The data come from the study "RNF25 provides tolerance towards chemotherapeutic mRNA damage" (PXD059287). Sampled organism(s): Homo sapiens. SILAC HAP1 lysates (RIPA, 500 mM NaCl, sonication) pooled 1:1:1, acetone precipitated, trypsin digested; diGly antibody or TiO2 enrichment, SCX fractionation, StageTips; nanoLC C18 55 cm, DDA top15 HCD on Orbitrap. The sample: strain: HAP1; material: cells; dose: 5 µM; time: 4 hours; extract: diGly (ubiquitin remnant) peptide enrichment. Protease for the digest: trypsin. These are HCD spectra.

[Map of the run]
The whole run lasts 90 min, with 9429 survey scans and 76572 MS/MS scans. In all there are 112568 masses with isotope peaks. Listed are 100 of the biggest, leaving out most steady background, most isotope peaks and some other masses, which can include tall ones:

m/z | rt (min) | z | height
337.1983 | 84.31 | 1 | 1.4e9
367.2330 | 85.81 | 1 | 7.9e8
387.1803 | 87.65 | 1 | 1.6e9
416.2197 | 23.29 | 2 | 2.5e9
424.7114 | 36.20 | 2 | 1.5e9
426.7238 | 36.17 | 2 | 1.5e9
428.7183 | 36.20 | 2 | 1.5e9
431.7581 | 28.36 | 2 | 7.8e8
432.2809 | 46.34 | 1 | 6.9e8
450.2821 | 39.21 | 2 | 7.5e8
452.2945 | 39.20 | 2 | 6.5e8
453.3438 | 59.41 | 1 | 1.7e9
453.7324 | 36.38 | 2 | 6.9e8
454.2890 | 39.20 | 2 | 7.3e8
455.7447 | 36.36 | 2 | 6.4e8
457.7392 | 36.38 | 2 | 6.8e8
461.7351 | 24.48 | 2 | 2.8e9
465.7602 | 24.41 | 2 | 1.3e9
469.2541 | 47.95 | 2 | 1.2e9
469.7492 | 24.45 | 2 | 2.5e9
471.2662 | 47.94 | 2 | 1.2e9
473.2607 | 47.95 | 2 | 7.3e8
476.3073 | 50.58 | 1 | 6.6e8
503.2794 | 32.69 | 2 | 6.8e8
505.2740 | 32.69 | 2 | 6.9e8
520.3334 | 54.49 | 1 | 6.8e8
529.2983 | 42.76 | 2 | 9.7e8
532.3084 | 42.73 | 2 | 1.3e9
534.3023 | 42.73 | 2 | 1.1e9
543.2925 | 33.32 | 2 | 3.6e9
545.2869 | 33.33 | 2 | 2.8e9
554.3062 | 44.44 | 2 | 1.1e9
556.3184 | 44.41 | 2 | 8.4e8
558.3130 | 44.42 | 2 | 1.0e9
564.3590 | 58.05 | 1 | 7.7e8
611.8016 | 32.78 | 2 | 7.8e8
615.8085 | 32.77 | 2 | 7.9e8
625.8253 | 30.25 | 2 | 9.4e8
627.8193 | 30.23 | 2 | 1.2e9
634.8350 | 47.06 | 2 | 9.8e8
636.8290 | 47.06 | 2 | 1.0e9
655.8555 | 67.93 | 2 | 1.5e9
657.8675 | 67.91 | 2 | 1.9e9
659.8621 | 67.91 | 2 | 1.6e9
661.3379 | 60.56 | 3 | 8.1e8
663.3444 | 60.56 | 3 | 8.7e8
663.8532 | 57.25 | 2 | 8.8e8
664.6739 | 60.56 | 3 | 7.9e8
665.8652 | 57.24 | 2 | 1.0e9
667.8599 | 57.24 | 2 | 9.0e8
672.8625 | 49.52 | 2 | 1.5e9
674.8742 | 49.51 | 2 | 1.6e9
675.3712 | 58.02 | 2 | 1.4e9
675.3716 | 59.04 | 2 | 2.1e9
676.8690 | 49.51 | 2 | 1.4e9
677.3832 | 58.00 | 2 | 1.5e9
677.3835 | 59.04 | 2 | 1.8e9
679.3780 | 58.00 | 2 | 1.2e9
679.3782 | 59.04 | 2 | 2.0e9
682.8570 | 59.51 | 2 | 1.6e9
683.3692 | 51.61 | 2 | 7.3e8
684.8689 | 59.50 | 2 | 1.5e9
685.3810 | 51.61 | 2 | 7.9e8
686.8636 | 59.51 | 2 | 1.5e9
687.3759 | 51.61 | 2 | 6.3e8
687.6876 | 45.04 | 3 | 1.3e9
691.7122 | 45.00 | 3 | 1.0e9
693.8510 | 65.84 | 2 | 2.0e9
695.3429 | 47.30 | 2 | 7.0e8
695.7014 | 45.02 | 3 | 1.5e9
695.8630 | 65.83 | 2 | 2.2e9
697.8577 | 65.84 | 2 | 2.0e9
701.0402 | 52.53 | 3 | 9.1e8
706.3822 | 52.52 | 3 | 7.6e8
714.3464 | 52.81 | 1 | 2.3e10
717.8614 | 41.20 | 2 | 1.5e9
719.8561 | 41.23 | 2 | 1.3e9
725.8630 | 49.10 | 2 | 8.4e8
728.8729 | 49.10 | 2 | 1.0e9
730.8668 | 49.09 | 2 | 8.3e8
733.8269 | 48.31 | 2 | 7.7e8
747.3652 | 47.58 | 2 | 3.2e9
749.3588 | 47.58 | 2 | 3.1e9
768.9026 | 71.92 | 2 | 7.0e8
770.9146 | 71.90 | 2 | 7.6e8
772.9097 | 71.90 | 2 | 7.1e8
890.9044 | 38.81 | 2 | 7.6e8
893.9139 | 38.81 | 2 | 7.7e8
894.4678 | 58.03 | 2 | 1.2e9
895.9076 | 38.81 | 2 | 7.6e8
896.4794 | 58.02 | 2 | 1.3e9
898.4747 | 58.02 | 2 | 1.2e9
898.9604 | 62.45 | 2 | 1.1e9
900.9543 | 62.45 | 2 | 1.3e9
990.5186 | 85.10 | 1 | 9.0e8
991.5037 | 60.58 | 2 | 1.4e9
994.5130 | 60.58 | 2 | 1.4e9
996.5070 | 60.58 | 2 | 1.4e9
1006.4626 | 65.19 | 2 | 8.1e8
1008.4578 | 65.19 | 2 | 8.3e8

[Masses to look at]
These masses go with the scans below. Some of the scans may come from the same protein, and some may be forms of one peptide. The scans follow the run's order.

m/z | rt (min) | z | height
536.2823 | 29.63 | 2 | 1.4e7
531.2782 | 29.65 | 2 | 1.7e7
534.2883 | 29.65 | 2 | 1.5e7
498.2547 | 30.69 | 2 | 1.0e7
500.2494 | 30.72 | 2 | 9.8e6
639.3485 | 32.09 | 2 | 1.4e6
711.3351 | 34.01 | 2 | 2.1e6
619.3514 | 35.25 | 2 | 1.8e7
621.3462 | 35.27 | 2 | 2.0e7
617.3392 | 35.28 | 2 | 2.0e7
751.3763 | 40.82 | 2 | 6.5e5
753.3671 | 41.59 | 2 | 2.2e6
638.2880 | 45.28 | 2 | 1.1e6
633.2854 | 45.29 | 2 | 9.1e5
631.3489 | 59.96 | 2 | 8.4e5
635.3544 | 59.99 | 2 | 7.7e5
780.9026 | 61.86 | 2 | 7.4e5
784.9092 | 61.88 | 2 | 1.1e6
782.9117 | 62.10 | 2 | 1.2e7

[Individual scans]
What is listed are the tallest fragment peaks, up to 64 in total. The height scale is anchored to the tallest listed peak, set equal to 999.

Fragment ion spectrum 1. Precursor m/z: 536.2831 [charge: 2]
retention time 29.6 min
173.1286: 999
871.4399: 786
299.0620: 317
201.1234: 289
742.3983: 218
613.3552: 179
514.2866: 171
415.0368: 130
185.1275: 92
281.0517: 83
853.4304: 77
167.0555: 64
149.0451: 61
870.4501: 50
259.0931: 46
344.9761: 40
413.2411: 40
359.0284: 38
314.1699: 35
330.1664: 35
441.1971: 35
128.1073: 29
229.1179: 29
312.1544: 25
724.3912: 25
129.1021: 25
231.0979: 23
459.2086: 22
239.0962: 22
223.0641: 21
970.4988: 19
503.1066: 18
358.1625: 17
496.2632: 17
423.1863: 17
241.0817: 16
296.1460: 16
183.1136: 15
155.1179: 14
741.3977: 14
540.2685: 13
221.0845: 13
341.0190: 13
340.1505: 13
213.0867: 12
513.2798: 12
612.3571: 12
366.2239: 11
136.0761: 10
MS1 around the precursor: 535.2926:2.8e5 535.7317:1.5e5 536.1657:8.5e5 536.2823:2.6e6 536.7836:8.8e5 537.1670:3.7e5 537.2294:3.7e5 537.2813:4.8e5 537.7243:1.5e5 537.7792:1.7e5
Hits:
1. TVEEVTVER[Label:13C(6)15N(4)], secure
Fragment matches: 185.1275 y1 +R[Label:13C(6)15N(4)] | 314.1699 y2 +E | 413.2411 y3 +V | 514.2866 y4 +T | 613.3552 y5 +V | 742.3983 y6 +E | 871.4399 y7 +E | 201.1234 b2 +TV | 330.1664 b3 +E | 459.2086 b4 +E | 724.3912 y6-H2O | 853.4304 y7-H2O | 183.1136 b2-H2O | 312.1544 b3-H2O | 441.1971 b4-H2O | 540.2685 b5-H2O | 173.1286 a2 | 229.1179 int(VE) | 231.0979 int(EE-CO) | 241.0817 int(EE-H2O) | 259.0931 int(EE) | 340.1505 int(VEE-H2O) | 358.1625 int(VEE)

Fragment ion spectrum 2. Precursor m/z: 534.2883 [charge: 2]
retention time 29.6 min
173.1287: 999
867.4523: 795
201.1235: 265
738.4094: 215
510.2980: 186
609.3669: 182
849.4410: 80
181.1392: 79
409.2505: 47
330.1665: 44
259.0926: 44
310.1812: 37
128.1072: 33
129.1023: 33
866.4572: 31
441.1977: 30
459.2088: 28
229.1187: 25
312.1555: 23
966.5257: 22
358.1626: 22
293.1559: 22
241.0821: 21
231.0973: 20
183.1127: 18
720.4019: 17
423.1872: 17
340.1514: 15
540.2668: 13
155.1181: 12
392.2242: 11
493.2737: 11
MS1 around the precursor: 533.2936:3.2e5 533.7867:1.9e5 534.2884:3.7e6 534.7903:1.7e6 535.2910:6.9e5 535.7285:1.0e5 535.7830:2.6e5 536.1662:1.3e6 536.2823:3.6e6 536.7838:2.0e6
Against scan 1, the neutral mass is about 3.99 Da lighter. Recurring here: scan 1's b2, b3 and b4. Shifted by that mass: scan 1's y1 to 181.1392, y2 to 310.1812, y3 to 409.2505, y4 to 510.2980, y5 to 609.3669.
Hits:
1. TVEEVTVER[Label:13C(6)], secure
Fragment matches: 181.1392 y1 +R[Label:13C(6)] | 310.1812 y2 +E | 409.2505 y3 +V | 510.2980 y4 +T | 609.3669 y5 +V | 738.4094 y6 +E | 867.4523 y7 +E | 966.5257 y8 +V | 201.1235 b2 +TV | 330.1665 b3 +E | 459.2088 b4 +E | 293.1559 y2-NH3 | 392.2242 y3-NH3 | 493.2737 y4-NH3 | 720.4019 y6-H2O | 849.4410 y7-H2O | 183.1127 b2-H2O | 312.1555 b3-H2O | 441.1977 b4-H2O | 540.2668 b5-H2O | 173.1287 a2 | 229.1187 int(VE) | 231.0973 int(EE-CO) | 241.0821 int(EE-H2O) | 259.0926 int(EE) | 340.1514 int(VEE-H2O) | 358.1626 int(VEE)

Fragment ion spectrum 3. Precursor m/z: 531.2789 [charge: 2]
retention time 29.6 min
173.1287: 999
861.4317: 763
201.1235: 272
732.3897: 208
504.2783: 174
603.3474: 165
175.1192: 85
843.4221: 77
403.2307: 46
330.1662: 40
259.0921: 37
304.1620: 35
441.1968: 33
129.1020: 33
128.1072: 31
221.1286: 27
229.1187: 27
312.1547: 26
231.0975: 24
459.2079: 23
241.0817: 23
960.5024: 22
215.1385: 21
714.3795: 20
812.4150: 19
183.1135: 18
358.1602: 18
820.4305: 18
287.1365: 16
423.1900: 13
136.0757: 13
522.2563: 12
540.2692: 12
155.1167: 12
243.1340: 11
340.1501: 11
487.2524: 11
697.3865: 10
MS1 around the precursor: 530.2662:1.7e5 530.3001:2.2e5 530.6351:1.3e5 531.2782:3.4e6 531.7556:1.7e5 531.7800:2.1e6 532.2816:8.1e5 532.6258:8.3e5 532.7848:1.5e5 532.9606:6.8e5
Relative to scan 2, this peptide measures about 6.02 Da lighter. The peaks in common include scan 2's b2, b3 and b4. Moved by the same mass: scan 2's y1 to 175.1192, y2 to 304.1620, y3 to 403.2307, y4 to 504.2783, y5 to 603.3474.
Hits:
1. TVEEVTVER, secure
Fragment matches: 175.1192 y1 +R | 304.1620 y2 +E | 403.2307 y3 +V | 504.2783 y4 +T | 603.3474 y5 +V | 732.3897 y6 +E | 861.4317 y7 +E | 960.5024 y8 +V | 201.1235 b2 +TV | 330.1662 b3 +E | 459.2079 b4 +E | 287.1365 y2-NH3 | 487.2524 y4-NH3 | 714.3795 y6-H2O | 843.4221 y7-H2O | 183.1135 b2-H2O | 312.1547 b3-H2O | 441.1968 b4-H2O | 540.2692 b5-H2O | 173.1287 a2 | 229.1187 int(VE) | 231.0975 int(EE-CO) | 241.0817 int(EE-H2O) | 259.0921 int(EE) | 340.1501 int(VEE-H2O) | 358.1602 int(VEE)

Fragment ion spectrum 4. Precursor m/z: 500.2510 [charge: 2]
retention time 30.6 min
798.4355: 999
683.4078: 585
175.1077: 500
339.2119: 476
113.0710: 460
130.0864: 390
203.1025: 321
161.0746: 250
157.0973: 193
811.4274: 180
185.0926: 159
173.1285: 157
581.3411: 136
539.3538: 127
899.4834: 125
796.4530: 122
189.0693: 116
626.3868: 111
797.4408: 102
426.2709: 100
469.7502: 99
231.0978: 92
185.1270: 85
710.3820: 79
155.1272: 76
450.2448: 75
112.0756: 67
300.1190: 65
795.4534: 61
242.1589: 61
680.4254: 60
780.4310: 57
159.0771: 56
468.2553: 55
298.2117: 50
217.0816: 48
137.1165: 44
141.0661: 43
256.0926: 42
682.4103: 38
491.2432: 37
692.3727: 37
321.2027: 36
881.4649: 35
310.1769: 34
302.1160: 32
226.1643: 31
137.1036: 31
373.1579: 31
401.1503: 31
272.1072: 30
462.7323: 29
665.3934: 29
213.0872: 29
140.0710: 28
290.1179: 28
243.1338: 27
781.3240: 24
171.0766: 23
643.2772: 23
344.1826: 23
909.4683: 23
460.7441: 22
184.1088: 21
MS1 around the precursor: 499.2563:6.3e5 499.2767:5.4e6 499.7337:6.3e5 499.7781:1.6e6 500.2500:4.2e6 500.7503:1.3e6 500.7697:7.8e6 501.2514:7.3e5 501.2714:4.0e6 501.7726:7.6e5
Hits:
1. GMTELEPSK[Label:13C(6)15N(2)], secure
Fragment matches: 155.1272 y1 +K[Label:13C(6)15N(2)] | 242.1589 y2 +S | 339.2119 y3 +P | 468.2553 y4 +E | 581.3411 y5 +L | 710.3820 y6 +E | 811.4274 y7 +T | 189.0693 b2 +GM | 290.1179 b3 +T | 137.1165 y1-H2O | 321.2027 y3-H2O | 450.2448 y4-H2O | 692.3727 y6-H2O | 462.7323 y8-H2O++ | 272.1072 b3-H2O | 401.1503 b4-H2O | 643.2772 b6-H2O | 161.0746 a2 | 491.2432 prec-H2O++ | 344.1826 int(TEL)

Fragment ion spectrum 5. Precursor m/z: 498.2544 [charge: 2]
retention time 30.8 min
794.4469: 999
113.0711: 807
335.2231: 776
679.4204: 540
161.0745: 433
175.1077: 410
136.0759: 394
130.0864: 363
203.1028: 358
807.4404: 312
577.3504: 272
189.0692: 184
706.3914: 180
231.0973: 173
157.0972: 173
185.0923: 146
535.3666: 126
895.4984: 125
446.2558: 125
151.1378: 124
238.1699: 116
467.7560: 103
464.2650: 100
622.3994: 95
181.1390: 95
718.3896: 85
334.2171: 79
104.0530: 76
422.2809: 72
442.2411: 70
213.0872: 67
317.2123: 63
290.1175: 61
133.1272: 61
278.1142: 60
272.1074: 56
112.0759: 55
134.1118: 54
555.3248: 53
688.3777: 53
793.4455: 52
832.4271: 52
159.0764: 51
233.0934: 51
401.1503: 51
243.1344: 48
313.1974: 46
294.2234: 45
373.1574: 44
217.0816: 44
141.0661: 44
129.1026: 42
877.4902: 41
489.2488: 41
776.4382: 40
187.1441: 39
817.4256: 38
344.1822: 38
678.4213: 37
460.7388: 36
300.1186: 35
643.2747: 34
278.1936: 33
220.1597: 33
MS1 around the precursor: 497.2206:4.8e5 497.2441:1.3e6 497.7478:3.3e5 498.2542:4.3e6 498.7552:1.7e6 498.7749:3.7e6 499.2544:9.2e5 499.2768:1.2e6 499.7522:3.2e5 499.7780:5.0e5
Compared with scan 4, the neutral mass is about 3.99 Da lighter. The peaks in common include scan 4's b2 and b3. Shifted by that mass: that scan's y1 to 151.1378, y2 to 238.1699, y3 to 335.2231, y4 to 464.2650, y5 to 577.3504.
Hits:
1. GMTELEPSK[Label:2H(4)], secure
Fragment matches: 151.1378 y1 +K[Label:2H(4)] | 238.1699 y2 +S | 335.2231 y3 +P | 464.2650 y4 +E | 577.3504 y5 +L | 706.3914 y6 +E | 807.4404 y7 +T | 189.0692 b2 +GM | 290.1175 b3 +T | 133.1272 y1-H2O | 134.1118 y1-NH3 | 220.1597 y2-H2O | 317.2123 y3-H2O | 446.2558 y4-H2O | 688.3777 y6-H2O | 460.7388 y8-H2O++ | 272.1074 b3-H2O | 401.1503 b4-H2O | 643.2747 b6-H2O | 161.0745 a2 | 489.2488 prec-H2O++ | 344.1822 int(TEL) | 104.0530 immonium M

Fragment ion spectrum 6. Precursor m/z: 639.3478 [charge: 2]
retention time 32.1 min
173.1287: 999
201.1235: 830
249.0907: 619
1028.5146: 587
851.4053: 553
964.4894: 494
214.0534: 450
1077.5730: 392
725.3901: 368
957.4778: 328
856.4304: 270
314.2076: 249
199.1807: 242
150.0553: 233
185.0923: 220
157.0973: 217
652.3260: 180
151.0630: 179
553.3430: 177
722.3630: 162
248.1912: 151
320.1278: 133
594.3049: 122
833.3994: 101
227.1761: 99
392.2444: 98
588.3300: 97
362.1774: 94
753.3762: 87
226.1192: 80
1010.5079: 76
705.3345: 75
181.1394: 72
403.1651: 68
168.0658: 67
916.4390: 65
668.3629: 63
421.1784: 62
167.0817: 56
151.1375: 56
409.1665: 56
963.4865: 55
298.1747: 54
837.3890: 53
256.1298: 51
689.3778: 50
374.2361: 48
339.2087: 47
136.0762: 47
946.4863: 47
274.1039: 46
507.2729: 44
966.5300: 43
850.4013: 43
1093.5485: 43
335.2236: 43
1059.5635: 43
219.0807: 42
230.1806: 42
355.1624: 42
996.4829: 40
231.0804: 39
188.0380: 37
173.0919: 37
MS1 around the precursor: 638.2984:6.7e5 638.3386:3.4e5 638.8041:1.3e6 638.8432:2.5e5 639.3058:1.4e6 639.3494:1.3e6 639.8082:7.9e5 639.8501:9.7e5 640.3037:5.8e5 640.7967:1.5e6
Hits: no reliable match

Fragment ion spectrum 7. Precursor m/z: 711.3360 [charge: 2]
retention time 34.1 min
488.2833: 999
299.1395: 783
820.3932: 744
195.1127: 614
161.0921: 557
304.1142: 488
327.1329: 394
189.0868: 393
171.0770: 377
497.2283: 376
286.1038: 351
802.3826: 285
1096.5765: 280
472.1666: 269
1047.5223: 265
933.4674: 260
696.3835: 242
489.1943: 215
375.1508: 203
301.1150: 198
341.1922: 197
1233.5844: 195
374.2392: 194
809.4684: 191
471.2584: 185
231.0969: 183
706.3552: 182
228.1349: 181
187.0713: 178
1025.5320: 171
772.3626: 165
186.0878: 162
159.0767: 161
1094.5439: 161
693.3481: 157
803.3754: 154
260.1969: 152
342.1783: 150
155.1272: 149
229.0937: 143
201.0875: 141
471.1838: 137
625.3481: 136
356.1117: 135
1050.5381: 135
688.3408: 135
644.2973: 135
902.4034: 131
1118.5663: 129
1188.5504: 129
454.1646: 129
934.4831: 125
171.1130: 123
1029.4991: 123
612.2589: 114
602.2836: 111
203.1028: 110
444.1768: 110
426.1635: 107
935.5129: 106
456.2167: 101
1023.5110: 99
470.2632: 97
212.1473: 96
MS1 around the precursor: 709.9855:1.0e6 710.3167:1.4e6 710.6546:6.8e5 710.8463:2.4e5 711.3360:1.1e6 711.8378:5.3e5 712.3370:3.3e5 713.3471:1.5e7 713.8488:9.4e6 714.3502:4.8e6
Hits: unknown

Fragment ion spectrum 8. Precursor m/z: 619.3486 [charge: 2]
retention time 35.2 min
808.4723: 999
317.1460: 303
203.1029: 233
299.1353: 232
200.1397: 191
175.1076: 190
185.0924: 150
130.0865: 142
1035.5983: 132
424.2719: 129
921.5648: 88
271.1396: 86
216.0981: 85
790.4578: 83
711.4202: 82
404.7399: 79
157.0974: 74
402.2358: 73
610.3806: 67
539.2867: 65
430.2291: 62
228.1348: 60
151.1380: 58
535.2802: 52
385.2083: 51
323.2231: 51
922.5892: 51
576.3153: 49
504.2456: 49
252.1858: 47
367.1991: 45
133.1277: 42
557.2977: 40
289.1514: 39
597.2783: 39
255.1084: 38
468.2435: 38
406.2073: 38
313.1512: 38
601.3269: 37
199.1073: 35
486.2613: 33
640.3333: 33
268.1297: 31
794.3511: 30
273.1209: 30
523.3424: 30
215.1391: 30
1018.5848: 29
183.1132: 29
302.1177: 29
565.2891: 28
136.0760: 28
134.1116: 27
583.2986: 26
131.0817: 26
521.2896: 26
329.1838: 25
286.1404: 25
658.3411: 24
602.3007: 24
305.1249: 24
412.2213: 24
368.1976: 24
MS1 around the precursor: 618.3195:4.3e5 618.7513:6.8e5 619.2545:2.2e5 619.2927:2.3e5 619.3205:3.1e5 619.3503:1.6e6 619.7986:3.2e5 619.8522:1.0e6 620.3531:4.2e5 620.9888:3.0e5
Hits:
1. TTNLPTSVTATK[Label:2H(4)], secure
Fragment matches: 151.1380 y1 +K[Label:2H(4)] | 252.1858 y2 +T | 323.2231 y3 +A | 424.2719 y4 +T | 523.3424 y5 +V | 711.4202 y7 +TS | 808.4723 y8 +P | 404.7399 y8++ | 921.5648 y9 +L | 1035.5983 y10 +N | 203.1029 b2 +TT | 317.1460 b3 +N | 430.2291 b4 +L | 133.1277 y1-H2O | 134.1116 y1-NH3 | 790.4578 y8-H2O | 185.0924 b2-H2O | 299.1353 b3-H2O | 412.2213 b4-H2O | 175.1076 a2 | 289.1514 a3 | 402.2358 a4 | 199.1073 int(PT) | 200.1397 int(NL-CO) | 216.0981 int(TN) | 228.1348 int(NL) | 268.1297 int(PTS-H2O) | 286.1404 int(PTS) | 329.1838 int(TNL) | 385.2083 int(PTSV) | 557.2977 int(PTSVTA)

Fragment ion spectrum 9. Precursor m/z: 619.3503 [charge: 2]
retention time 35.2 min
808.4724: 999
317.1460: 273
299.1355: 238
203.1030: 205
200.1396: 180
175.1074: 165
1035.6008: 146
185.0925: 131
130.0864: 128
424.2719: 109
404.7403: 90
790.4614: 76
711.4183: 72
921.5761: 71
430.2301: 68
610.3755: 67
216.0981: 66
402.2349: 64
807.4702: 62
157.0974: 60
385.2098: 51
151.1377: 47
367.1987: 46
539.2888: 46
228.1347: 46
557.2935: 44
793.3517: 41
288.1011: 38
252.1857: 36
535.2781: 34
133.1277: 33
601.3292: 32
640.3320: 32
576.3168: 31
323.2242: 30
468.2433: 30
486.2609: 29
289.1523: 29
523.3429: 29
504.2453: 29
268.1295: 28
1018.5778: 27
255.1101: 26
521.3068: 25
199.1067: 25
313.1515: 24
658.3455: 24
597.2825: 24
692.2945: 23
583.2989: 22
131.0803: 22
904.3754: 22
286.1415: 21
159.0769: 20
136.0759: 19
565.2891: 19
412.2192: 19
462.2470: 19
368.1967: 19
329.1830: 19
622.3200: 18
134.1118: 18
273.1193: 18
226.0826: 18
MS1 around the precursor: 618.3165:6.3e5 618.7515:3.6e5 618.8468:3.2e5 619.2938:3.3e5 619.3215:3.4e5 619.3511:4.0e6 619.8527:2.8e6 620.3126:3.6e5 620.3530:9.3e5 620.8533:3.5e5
The same precursor as scan 8 and at about the same time. Recurring here: scan 8's y2, y3, y4, y5, y7, y8, y8++ and y10.
Hits:
1. TTNLPTSVTATK[Label:2H(4)], secure
Fragment matches: 151.1377 y1 +K[Label:2H(4)] | 252.1857 y2 +T | 323.2242 y3 +A | 424.2719 y4 +T | 523.3429 y5 +V | 610.3755 y6 +S | 711.4183 y7 +T | 808.4724 y8 +P | 404.7403 y8++ | 1035.6008 y10 +NL | 203.1030 b2 +TT | 317.1460 b3 +N | 430.2301 b4 +L | 133.1277 y1-H2O | 134.1118 y1-NH3 | 790.4614 y8-H2O | 1018.5778 y10-NH3 | 185.0925 b2-H2O | 299.1355 b3-H2O | 412.2192 b4-H2O | 175.1074 a2 | 289.1523 a3 | 402.2349 a4 | 199.1067 int(PT) | 200.1396 int(NL-CO) | 216.0981 int(TN) | 228.1347 int(NL) | 268.1295 int(PTS-H2O) | 286.1415 int(PTS) | 329.1830 int(TNL) | 385.2098 int(PTSV) | 557.2935 int(PTSVTA)

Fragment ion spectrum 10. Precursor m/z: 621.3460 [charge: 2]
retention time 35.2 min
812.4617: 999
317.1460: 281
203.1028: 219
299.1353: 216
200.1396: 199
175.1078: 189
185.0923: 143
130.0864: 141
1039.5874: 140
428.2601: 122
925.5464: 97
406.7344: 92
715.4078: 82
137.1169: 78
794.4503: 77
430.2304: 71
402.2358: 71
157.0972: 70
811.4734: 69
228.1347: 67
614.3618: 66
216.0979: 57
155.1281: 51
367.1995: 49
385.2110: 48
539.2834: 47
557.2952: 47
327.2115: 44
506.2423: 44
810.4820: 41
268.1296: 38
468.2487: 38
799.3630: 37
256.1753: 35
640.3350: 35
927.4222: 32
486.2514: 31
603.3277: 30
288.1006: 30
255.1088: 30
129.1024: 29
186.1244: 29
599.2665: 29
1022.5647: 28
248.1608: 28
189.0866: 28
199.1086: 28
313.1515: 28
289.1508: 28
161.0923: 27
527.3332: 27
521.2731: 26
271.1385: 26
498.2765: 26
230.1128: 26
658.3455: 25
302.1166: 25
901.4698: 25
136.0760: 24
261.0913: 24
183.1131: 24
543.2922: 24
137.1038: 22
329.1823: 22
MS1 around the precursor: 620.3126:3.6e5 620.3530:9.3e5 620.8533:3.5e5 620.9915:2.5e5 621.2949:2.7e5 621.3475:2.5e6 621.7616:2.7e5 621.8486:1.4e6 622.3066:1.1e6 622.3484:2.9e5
Against scan 9, the neutral mass is about 3.99 Da heavier. Recurring here: that scan's b2, b3 and b4. Moved by the same mass: scan 9's y1 to 155.1281, y2 to 256.1753, y3 to 327.2115, y4 to 428.2601, y5 to 527.3332.
Hits:
1. TTNLPTSVTATK[Label:13C(6)15N(2)], secure
Fragment matches: 155.1281 y1 +K[Label:13C(6)15N(2)] | 256.1753 y2 +T | 327.2115 y3 +A | 428.2601 y4 +T | 527.3332 y5 +V | 614.3618 y6 +S | 715.4078 y7 +T | 812.4617 y8 +P | 406.7344 y8++ | 925.5464 y9 +L | 1039.5874 y10 +N | 203.1028 b2 +TT | 317.1460 b3 +N | 430.2304 b4 +L | 137.1169 y1-H2O | 794.4503 y8-H2O | 1022.5647 y10-NH3 | 185.0923 b2-H2O | 299.1353 b3-H2O | 175.1078 a2 | 289.1508 a3 | 402.2358 a4 | 161.0923 int(TS-CO) | 189.0866 int(TS) | 199.1086 int(PT) | 200.1396 int(NL-CO) | 216.0979 int(TN) | 228.1347 int(NL) | 329.1823 int(TNL) | 385.2110 int(PTSV) | 557.2952 int(PTSVTA)

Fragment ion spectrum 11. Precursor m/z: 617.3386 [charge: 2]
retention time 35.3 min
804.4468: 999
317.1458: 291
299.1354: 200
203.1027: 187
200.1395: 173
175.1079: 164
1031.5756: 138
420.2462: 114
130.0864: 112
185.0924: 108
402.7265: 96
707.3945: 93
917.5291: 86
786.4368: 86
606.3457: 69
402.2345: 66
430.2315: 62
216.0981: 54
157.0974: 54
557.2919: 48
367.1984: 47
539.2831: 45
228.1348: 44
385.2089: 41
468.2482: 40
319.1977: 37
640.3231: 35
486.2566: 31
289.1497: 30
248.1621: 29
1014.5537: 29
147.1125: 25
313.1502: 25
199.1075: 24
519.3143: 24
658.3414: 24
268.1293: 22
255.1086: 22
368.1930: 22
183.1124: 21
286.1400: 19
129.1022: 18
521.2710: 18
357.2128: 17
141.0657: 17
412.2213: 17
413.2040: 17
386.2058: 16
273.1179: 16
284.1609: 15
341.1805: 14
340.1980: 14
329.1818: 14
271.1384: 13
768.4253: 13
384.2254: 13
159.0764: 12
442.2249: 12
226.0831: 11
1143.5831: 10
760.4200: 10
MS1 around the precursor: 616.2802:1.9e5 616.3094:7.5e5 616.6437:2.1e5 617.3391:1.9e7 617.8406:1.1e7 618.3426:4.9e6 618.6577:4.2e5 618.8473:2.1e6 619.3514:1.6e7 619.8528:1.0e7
Against scan 8, this peptide measures about 4.02 Da lighter. The peaks in common include scan 8's b2, b3 and b4. Shifted by that mass: that scan's y1 to 147.1125, y2 to 248.1621, y3 to 319.1977, y4 to 420.2462, y5 to 519.3143.
Hits:
1. TTNLPTSVTATK, secure
Fragment matches: 147.1125 y1 +K | 248.1621 y2 +T | 319.1977 y3 +A | 420.2462 y4 +T | 519.3143 y5 +V | 606.3457 y6 +S | 707.3945 y7 +T | 804.4468 y8 +P | 402.7265 y8++ | 917.5291 y9 +L | 1031.5756 y10 +N | 203.1027 b2 +TT | 317.1458 b3 +N | 430.2315 b4 +L | 129.1022 y1-H2O | 130.0864 y1-NH3 | 402.2345 y4-H2O | 786.4368 y8-H2O | 1014.5537 y10-NH3 | 185.0924 b2-H2O | 299.1354 b3-H2O | 412.2213 b4-H2O | 413.2040 b4-NH3 | 175.1079 a2 | 289.1497 a3 | 199.1075 int(PT) | 200.1395 int(NL-CO) | 216.0981 int(TN) | 228.1348 int(NL) | 268.1293 int(PTS-H2O) | 286.1400 int(PTS) | 329.1818 int(TNL) | 385.2089 int(PTSV) | 486.2566 int(PTSVT) | 557.2919 int(PTSVTA)

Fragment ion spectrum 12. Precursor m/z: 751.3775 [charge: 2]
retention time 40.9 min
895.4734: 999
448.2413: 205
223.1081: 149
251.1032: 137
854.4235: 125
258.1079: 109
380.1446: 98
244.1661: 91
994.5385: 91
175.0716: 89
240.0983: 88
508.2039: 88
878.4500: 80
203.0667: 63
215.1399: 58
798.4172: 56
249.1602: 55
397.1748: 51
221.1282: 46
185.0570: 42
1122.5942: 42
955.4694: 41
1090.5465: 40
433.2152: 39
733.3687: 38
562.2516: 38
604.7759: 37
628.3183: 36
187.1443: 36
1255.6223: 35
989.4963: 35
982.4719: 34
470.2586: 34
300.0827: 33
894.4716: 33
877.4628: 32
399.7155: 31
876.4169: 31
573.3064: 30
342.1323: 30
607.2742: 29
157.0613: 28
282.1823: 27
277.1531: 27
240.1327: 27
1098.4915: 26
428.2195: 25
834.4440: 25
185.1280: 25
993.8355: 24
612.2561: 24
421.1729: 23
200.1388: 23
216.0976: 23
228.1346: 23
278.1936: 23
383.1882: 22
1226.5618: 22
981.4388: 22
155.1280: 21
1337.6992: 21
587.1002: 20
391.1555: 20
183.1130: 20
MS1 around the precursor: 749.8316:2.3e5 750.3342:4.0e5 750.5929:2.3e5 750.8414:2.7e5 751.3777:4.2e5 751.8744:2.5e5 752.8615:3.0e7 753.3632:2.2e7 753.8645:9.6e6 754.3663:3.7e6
Hits:
1. SYEQVPPQGFTSR[Label:13C(6)], secure
Fragment matches: 573.3064 y5 | 798.4172 y7 +PQ | 399.7155 y7++ | 895.4734 y8 +P | 448.2413 y8++ | 994.5385 y9 +V | 1122.5942 y10 +Q | 251.1032 b2 +SY | 380.1446 b3 +E | 508.2039 b4 +Q | 607.2742 b5 +V | 877.4628 y8-H2O | 878.4500 y8-NH3 | 223.1081 a2 | 200.1388 int(QV-CO) | 228.1346 int(QV) | 240.0983 int(EQ-H2O) | 258.1079 int(EQ) | 421.1729 int(YEQ)

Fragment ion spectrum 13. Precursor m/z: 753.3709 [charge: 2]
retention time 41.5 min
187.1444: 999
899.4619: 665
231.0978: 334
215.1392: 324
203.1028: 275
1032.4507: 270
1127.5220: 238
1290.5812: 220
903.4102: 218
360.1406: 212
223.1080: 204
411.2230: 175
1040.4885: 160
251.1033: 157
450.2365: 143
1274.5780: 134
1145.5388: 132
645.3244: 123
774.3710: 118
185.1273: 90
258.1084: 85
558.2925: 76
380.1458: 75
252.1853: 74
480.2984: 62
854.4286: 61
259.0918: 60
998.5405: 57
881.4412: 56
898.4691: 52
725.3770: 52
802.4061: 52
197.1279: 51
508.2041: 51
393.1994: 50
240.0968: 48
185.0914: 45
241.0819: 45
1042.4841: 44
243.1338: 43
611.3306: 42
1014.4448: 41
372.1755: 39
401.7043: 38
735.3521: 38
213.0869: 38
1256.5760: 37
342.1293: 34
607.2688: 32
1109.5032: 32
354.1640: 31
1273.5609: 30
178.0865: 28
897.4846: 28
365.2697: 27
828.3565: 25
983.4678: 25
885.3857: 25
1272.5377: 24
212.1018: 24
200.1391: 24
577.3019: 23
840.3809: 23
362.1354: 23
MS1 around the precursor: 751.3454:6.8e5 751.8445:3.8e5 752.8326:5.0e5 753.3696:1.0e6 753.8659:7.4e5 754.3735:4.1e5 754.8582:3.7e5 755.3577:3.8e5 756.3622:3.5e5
Against scan 12, this peptide measures about 3.99 Da heavier. Shared peaks include that scan's b2, b3, b4 and b5. Moved by the same mass, divided by the ion's charge: scan 12's y5 to 577.3019, y7 to 802.4061, y7++ to 401.7043, y8 to 899.4619, y8++ to 450.2365.
Hits:
1. SYEQVPPQGFTSR[Label:13C(6)15N(4)], secure
Fragment matches: 185.1273 y1 +R[Label:13C(6)15N(4)] | 577.3019 y5 | 802.4061 y7 +PQ | 401.7043 y7++ | 899.4619 y8 +P | 450.2365 y8++ | 998.5405 y9 +V | 251.1033 b2 +SY | 380.1458 b3 +E | 508.2041 b4 +Q | 607.2688 b5 +V | 393.1994 y7-NH3++ | 881.4412 y8-H2O | 362.1354 b3-H2O | 223.1080 a2

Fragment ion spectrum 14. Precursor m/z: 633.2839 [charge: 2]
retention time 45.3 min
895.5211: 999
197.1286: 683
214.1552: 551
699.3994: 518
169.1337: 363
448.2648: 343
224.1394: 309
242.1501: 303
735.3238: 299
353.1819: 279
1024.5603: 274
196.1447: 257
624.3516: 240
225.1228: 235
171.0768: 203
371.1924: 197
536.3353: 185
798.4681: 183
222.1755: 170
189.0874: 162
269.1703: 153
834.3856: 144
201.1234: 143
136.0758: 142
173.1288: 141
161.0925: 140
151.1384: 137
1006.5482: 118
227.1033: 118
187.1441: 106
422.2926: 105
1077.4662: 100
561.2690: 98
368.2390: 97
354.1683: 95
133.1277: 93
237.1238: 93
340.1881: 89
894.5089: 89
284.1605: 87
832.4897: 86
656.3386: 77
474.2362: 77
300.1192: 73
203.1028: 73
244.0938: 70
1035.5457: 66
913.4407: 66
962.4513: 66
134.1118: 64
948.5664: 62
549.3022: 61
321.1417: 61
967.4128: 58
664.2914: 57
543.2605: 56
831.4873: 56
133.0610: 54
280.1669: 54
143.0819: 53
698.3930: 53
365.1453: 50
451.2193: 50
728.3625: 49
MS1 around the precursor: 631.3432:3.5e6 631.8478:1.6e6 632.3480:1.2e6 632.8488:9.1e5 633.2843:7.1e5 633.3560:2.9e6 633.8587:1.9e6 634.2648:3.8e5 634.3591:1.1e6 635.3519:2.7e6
Hits:
1. TSDQVANFC[+125.0477]R, probable
Fragment matches: 664.2914 y4 | 735.3238 y5 +A | 834.3856 y6 +V | 962.4513 y7 +Q | 1077.4662 y8 +D | 189.0874 b2 +TS | 171.0768 b2-H2O | 161.0925 a2

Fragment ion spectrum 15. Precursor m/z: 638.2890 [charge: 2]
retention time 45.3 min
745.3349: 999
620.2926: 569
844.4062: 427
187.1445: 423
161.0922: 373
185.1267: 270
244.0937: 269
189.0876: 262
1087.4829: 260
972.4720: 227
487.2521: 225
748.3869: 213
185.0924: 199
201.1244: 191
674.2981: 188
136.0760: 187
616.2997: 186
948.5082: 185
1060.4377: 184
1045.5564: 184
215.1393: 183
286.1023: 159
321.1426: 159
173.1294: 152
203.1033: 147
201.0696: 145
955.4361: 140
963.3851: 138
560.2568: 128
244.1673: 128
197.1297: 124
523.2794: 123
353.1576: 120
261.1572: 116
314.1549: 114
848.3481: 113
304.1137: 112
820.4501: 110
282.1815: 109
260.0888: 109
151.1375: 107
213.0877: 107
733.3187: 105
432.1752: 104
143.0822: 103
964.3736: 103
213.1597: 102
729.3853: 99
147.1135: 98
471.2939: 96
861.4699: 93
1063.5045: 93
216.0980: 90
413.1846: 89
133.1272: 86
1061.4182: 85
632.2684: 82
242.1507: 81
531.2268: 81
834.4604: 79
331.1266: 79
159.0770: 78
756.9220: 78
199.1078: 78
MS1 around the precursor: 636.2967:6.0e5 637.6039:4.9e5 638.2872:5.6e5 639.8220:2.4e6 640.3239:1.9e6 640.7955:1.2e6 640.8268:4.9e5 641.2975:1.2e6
Relative to scan 14, this peptide measures about 10.01 Da heavier. The peaks in common include scan 14's b2. Shifted by that mass: scan 14's y4 to 674.2981, y5 to 745.3349, y6 to 844.4062, y7 to 972.4720, y8 to 1087.4829.
Hits:
1. TSDQVANFC[+125.0477]R[+10.0083], probable
Fragment matches: 185.1267 y1 +R[+10.0083] | 413.1846 y2 +C[+125.0477] | 560.2568 y3 +F | 674.2981 y4 +N | 745.3349 y5 +A | 844.4062 y6 +V | 972.4720 y7 +Q | 1087.4829 y8 +D | 189.0876 b2 +TS | 304.1137 b3 +D | 432.1752 b4 +Q | 955.4361 y7-NH3 | 286.1023 b3-H2O | 161.0922 a2 | 331.1266 int(SDQ)

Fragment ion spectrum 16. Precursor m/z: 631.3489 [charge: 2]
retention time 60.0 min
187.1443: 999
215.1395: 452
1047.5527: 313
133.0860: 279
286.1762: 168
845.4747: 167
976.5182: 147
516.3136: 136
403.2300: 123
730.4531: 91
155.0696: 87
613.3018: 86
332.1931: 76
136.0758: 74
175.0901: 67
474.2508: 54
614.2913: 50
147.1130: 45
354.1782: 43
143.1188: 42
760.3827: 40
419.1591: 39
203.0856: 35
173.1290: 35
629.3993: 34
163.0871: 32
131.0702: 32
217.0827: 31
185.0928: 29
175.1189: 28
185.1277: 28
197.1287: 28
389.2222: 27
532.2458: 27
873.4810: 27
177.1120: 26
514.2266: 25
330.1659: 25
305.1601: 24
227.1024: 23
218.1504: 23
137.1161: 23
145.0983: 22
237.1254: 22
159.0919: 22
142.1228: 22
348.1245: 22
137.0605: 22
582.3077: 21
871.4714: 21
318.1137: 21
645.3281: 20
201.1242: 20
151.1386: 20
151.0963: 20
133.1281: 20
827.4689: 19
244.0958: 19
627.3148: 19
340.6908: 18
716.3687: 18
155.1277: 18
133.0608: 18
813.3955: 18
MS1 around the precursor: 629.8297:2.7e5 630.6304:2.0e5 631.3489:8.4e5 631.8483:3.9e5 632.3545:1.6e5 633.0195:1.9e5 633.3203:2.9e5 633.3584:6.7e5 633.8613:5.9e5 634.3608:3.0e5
Hits:
1. TLAMDTILANAK, secure
Fragment matches: 147.1130 y1 +K | 218.1504 y2 +A | 332.1931 y3 +N | 403.2300 y4 +A | 516.3136 y5 +L | 629.3993 y6 +I | 730.4531 y7 +T | 845.4747 y8 +D | 976.5182 y9 +M | 1047.5527 y10 +A | 215.1395 b2 +TL | 286.1762 b3 +A | 532.2458 b5 +MD | 201.1242 y2-NH3 | 827.4689 y8-H2O | 197.1287 b2-H2O | 187.1443 a2 | 175.0901 int(AM-CO) | 185.1277 int(LA) | 203.0856 int(AM) | 217.0827 int(DT) | 318.1137 int(AMD) | 330.1659 int(DTI) | 348.1245 int(MDT) | 419.1591 int(AMDT)

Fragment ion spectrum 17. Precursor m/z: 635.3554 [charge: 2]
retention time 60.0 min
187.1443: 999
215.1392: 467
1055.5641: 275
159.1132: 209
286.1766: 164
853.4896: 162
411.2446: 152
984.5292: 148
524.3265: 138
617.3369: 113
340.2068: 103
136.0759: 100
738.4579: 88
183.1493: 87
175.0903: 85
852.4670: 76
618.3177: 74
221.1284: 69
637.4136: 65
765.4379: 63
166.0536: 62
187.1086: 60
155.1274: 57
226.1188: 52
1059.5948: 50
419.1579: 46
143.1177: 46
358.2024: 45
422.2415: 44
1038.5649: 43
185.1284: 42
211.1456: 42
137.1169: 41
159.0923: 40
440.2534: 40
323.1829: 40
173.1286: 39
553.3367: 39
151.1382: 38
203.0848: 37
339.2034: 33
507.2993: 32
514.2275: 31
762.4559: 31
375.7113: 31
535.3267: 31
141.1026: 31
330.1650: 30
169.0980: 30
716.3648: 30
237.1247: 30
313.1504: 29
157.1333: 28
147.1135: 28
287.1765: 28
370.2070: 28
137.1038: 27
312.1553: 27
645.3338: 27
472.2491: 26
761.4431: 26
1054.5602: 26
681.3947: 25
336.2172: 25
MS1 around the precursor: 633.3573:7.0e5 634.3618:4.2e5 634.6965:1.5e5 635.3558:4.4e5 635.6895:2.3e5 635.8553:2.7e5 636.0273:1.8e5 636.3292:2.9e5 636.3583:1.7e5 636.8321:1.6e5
Against scan 16, this peptide measures about 8.01 Da heavier. The peaks in common include that scan's b2 and b3. Moved by the same mass: that scan's y1 to 155.1274, y3 to 340.2068, y4 to 411.2446, y5 to 524.3265, y6 to 637.4136.
Hits:
1. TLAMDTILANAK[Label:13C(6)15N(2)], secure
Fragment matches: 155.1274 y1 +K[Label:13C(6)15N(2)] | 340.2068 y3 +NA | 411.2446 y4 +A | 524.3265 y5 +L | 637.4136 y6 +I | 738.4579 y7 +T | 853.4896 y8 +D | 984.5292 y9 +M | 1055.5641 y10 +A | 215.1392 b2 +TL | 286.1766 b3 +A | 137.1169 y1-H2O | 323.1829 y3-NH3 | 507.2993 y5-NH3 | 514.2275 b5-H2O | 187.1443 a2 | 157.1333 int(LA-CO) | 175.0903 int(AM-CO) | 185.1284 int(LA) | 203.0848 int(AM) | 312.1553 int(DTI-H2O) | 330.1650 int(DTI) | 370.2070 int(LANA) | 419.1579 int(AMDT)

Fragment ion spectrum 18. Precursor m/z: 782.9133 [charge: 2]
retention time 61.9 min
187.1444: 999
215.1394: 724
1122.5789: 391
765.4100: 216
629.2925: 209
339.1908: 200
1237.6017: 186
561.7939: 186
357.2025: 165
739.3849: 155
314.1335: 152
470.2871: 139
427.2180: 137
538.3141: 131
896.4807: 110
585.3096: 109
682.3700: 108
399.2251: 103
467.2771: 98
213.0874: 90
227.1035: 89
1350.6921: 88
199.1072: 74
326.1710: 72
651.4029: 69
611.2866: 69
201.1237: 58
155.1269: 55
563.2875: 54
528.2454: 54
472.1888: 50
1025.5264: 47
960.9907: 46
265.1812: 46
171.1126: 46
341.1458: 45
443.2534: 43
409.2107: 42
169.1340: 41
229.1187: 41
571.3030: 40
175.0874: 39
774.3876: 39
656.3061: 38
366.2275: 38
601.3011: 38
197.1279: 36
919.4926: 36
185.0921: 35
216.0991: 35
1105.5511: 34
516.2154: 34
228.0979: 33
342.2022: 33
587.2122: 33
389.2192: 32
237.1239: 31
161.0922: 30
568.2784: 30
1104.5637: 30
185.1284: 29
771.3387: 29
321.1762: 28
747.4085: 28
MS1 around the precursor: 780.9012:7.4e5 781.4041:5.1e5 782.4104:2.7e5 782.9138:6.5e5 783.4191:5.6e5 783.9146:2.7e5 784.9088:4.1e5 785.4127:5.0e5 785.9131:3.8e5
Hits:
1. TLIDPENMLATTNK[Label:2H(4)], secure
Fragment matches: 265.1812 y2 +NK[Label:2H(4)] | 366.2275 y3 +T | 467.2771 y4 +T | 538.3141 y5 +A | 651.4029 y6 +L | 896.4807 y8 +NM | 1025.5264 y9 +E | 1122.5789 y10 +P | 561.7939 y10++ | 1237.6017 y11 +D | 1350.6921 y12 +I | 215.1394 b2 +TL | 443.2534 b4 +ID | 765.4100 y7-NH3 | 1104.5637 y10-H2O | 1105.5511 y10-NH3 | 197.1279 b2-H2O | 187.1444 a2 | 185.0921 int(DP-CO) | 185.1284 int(LA) | 199.1072 int(PE-CO) | 201.1237 int(ID-CO) | 213.0874 int(DP) | 216.0991 int(TN) | 227.1035 int(PE) | 229.1187 int(ID) | 326.1710 int(IDP) | 341.1458 int(PEN) | 342.2022 int(LID) | 472.1888 int(PENM) | 656.3061 int(PENMLA)

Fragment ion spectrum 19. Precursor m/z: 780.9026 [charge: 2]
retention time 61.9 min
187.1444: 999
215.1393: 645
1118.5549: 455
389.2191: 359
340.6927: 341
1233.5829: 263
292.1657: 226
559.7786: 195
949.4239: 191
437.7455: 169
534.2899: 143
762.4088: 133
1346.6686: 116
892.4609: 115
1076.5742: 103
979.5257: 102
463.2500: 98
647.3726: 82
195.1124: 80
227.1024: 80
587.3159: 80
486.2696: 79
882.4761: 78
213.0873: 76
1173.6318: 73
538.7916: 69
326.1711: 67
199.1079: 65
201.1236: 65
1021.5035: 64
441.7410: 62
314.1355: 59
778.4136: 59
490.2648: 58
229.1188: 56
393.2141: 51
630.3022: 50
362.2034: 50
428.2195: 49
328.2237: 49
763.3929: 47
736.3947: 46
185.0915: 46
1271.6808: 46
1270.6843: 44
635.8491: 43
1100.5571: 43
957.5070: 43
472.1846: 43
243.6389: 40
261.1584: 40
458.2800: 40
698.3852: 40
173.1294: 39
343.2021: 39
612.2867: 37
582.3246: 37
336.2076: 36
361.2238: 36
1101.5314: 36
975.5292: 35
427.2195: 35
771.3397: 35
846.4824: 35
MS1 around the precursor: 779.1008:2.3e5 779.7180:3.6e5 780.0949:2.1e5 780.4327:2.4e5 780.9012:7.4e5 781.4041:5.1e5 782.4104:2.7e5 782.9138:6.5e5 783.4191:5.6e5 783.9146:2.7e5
Against scan 18, the neutral mass is about 4.02 Da lighter. Recurring here: that scan's b2. Moved by the same mass: scan 18's y2 to 261.1584, y3 to 362.2034, y4 to 463.2500, y5 to 534.2899, y6 to 647.3726.
Hits:
1. TLIDPENMLATTNK, secure
Fragment matches: 261.1584 y2 +NK | 362.2034 y3 +T | 463.2500 y4 +T | 534.2899 y5 +A | 647.3726 y6 +L | 778.4136 y7 +M | 892.4609 y8 +N | 1021.5035 y9 +E | 1118.5549 y10 +P | 559.7786 y10++ | 1233.5829 y11 +D | 1346.6686 y12 +I | 215.1393 b2 +TL | 328.2237 b3 +I | 1100.5571 y10-H2O | 1101.5314 y10-NH3 | 187.1444 a2 | 185.0915 int(DP-CO) | 199.1079 int(PE-CO) | 201.1236 int(ID-CO) | 213.0873 int(DP) | 227.1024 int(PE) | 229.1188 int(ID) | 326.1711 int(IDP) | 472.1846 int(PENM)

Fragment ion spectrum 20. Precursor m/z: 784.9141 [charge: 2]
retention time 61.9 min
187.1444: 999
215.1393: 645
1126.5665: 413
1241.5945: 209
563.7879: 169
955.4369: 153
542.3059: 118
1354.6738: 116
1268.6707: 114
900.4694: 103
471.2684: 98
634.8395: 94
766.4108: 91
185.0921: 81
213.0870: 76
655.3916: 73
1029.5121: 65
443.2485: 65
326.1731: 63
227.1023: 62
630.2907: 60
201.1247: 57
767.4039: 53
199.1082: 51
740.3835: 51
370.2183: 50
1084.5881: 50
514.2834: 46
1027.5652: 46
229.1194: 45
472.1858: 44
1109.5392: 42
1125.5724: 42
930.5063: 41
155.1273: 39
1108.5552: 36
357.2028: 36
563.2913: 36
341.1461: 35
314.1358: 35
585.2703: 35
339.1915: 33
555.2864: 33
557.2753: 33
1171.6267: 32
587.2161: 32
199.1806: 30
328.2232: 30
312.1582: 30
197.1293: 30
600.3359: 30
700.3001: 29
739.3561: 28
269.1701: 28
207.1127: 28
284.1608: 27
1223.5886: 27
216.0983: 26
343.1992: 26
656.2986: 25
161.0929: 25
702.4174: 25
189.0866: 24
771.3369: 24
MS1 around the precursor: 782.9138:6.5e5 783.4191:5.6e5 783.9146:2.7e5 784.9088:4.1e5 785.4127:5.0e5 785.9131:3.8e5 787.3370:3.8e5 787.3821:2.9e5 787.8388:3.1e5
Against scan 19, this peptide measures about 8.02 Da heavier. The peaks in common include scan 19's b2 and b3. Shifted by that mass: that scan's y3 to 370.2183, y4 to 471.2684, y5 to 542.3059, y6 to 655.3916, y8 to 900.4694.
Hits:
1. TLIDPENMLATTNK[Label:13C(6)15N(2)], probable
Fragment matches: 155.1273 y1 +K[Label:13C(6)15N(2)] | 269.1701 y2 +N | 370.2183 y3 +T | 471.2684 y4 +T | 542.3059 y5 +A | 655.3916 y6 +L | 900.4694 y8 +NM | 1029.5121 y9 +E | 1126.5665 y10 +P | 563.7879 y10++ | 1241.5945 y11 +D | 1354.6738 y12 +I | 215.1393 b2 +TL | 328.2232 b3 +I | 443.2485 b4 +D | 1108.5552 y10-H2O | 1109.5392 y10-NH3 | 1223.5886 y11-H2O | 197.1293 b2-H2O | 187.1444 a2 | 185.0921 int(DP-CO) | 199.1082 int(PE-CO) | 201.1247 int(ID-CO) | 213.0870 int(DP) | 216.0983 int(TN) | 227.1023 int(PE) | 229.1194 int(ID) | 326.1731 int(IDP) | 341.1461 int(PEN) | 472.1858 int(PENM) | 585.2703 int(PENML)

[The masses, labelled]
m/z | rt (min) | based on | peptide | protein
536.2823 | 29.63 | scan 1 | TVEEVTVER[Label:13C(6)15N(4)] | TJP1
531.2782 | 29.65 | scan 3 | TVEEVTVER | TJP1
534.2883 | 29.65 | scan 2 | TVEEVTVER[Label:13C(6)] | TJP1
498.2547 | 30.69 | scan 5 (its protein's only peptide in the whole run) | GMTELEPSK[Label:2H(4)] | SLC39A10 (rests on one peptide)
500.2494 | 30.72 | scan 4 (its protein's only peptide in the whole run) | GMTELEPSK[Label:13C(6)15N(2)] | SLC39A10 (rests on one peptide)
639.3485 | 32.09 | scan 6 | unassigned | -
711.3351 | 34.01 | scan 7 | unassigned | -
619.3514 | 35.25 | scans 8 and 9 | TTNLPTSVTATK[Label:2H(4)] | PPP4R3B
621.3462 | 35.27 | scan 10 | TTNLPTSVTATK[Label:13C(6)15N(2)] | PPP4R3B
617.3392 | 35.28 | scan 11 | TTNLPTSVTATK | PPP4R3B
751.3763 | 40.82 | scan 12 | SYEQVPPQGFTSR[Label:13C(6)] | TJP1
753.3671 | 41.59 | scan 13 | SYEQVPPQGFTSR[Label:13C(6)15N(4)] | TJP1
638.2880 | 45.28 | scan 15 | TSDQVANFC[+125.0477]R[+10.0083] | SFMBT2
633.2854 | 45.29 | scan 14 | TSDQVANFC[+125.0477]R | SFMBT2
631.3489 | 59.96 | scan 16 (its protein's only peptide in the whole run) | TLAMDTILANAK | GNPDA2 (rests on one peptide)
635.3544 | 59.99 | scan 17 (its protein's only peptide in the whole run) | TLAMDTILANAK[Label:13C(6)15N(2)] | GNPDA2 (rests on one peptide)
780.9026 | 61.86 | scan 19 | TLIDPENMLATTNK | PPP4R3B
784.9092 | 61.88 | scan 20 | TLIDPENMLATTNK[Label:13C(6)15N(2)] | PPP4R3B
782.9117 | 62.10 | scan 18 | TLIDPENMLATTNK[Label:2H(4)] | PPP4R3B

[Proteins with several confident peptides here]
- Scans 1, 2, 3, 12 and 13: 2 peptides of Tight junction protein 1 (TJP1, Q07157). These scans cover residues 366-374 and 1198-1210 of its 1748 residues.
- Scans 8, 9, 10, 11, 18, 19 and 20: 2 peptides of Serine/threonine-protein phosphatase 4 regulatory subunit 3B (PPP4R3B, Q5MIZ7). These scans cover residues 443-456 and 807-818 of its 849 residues.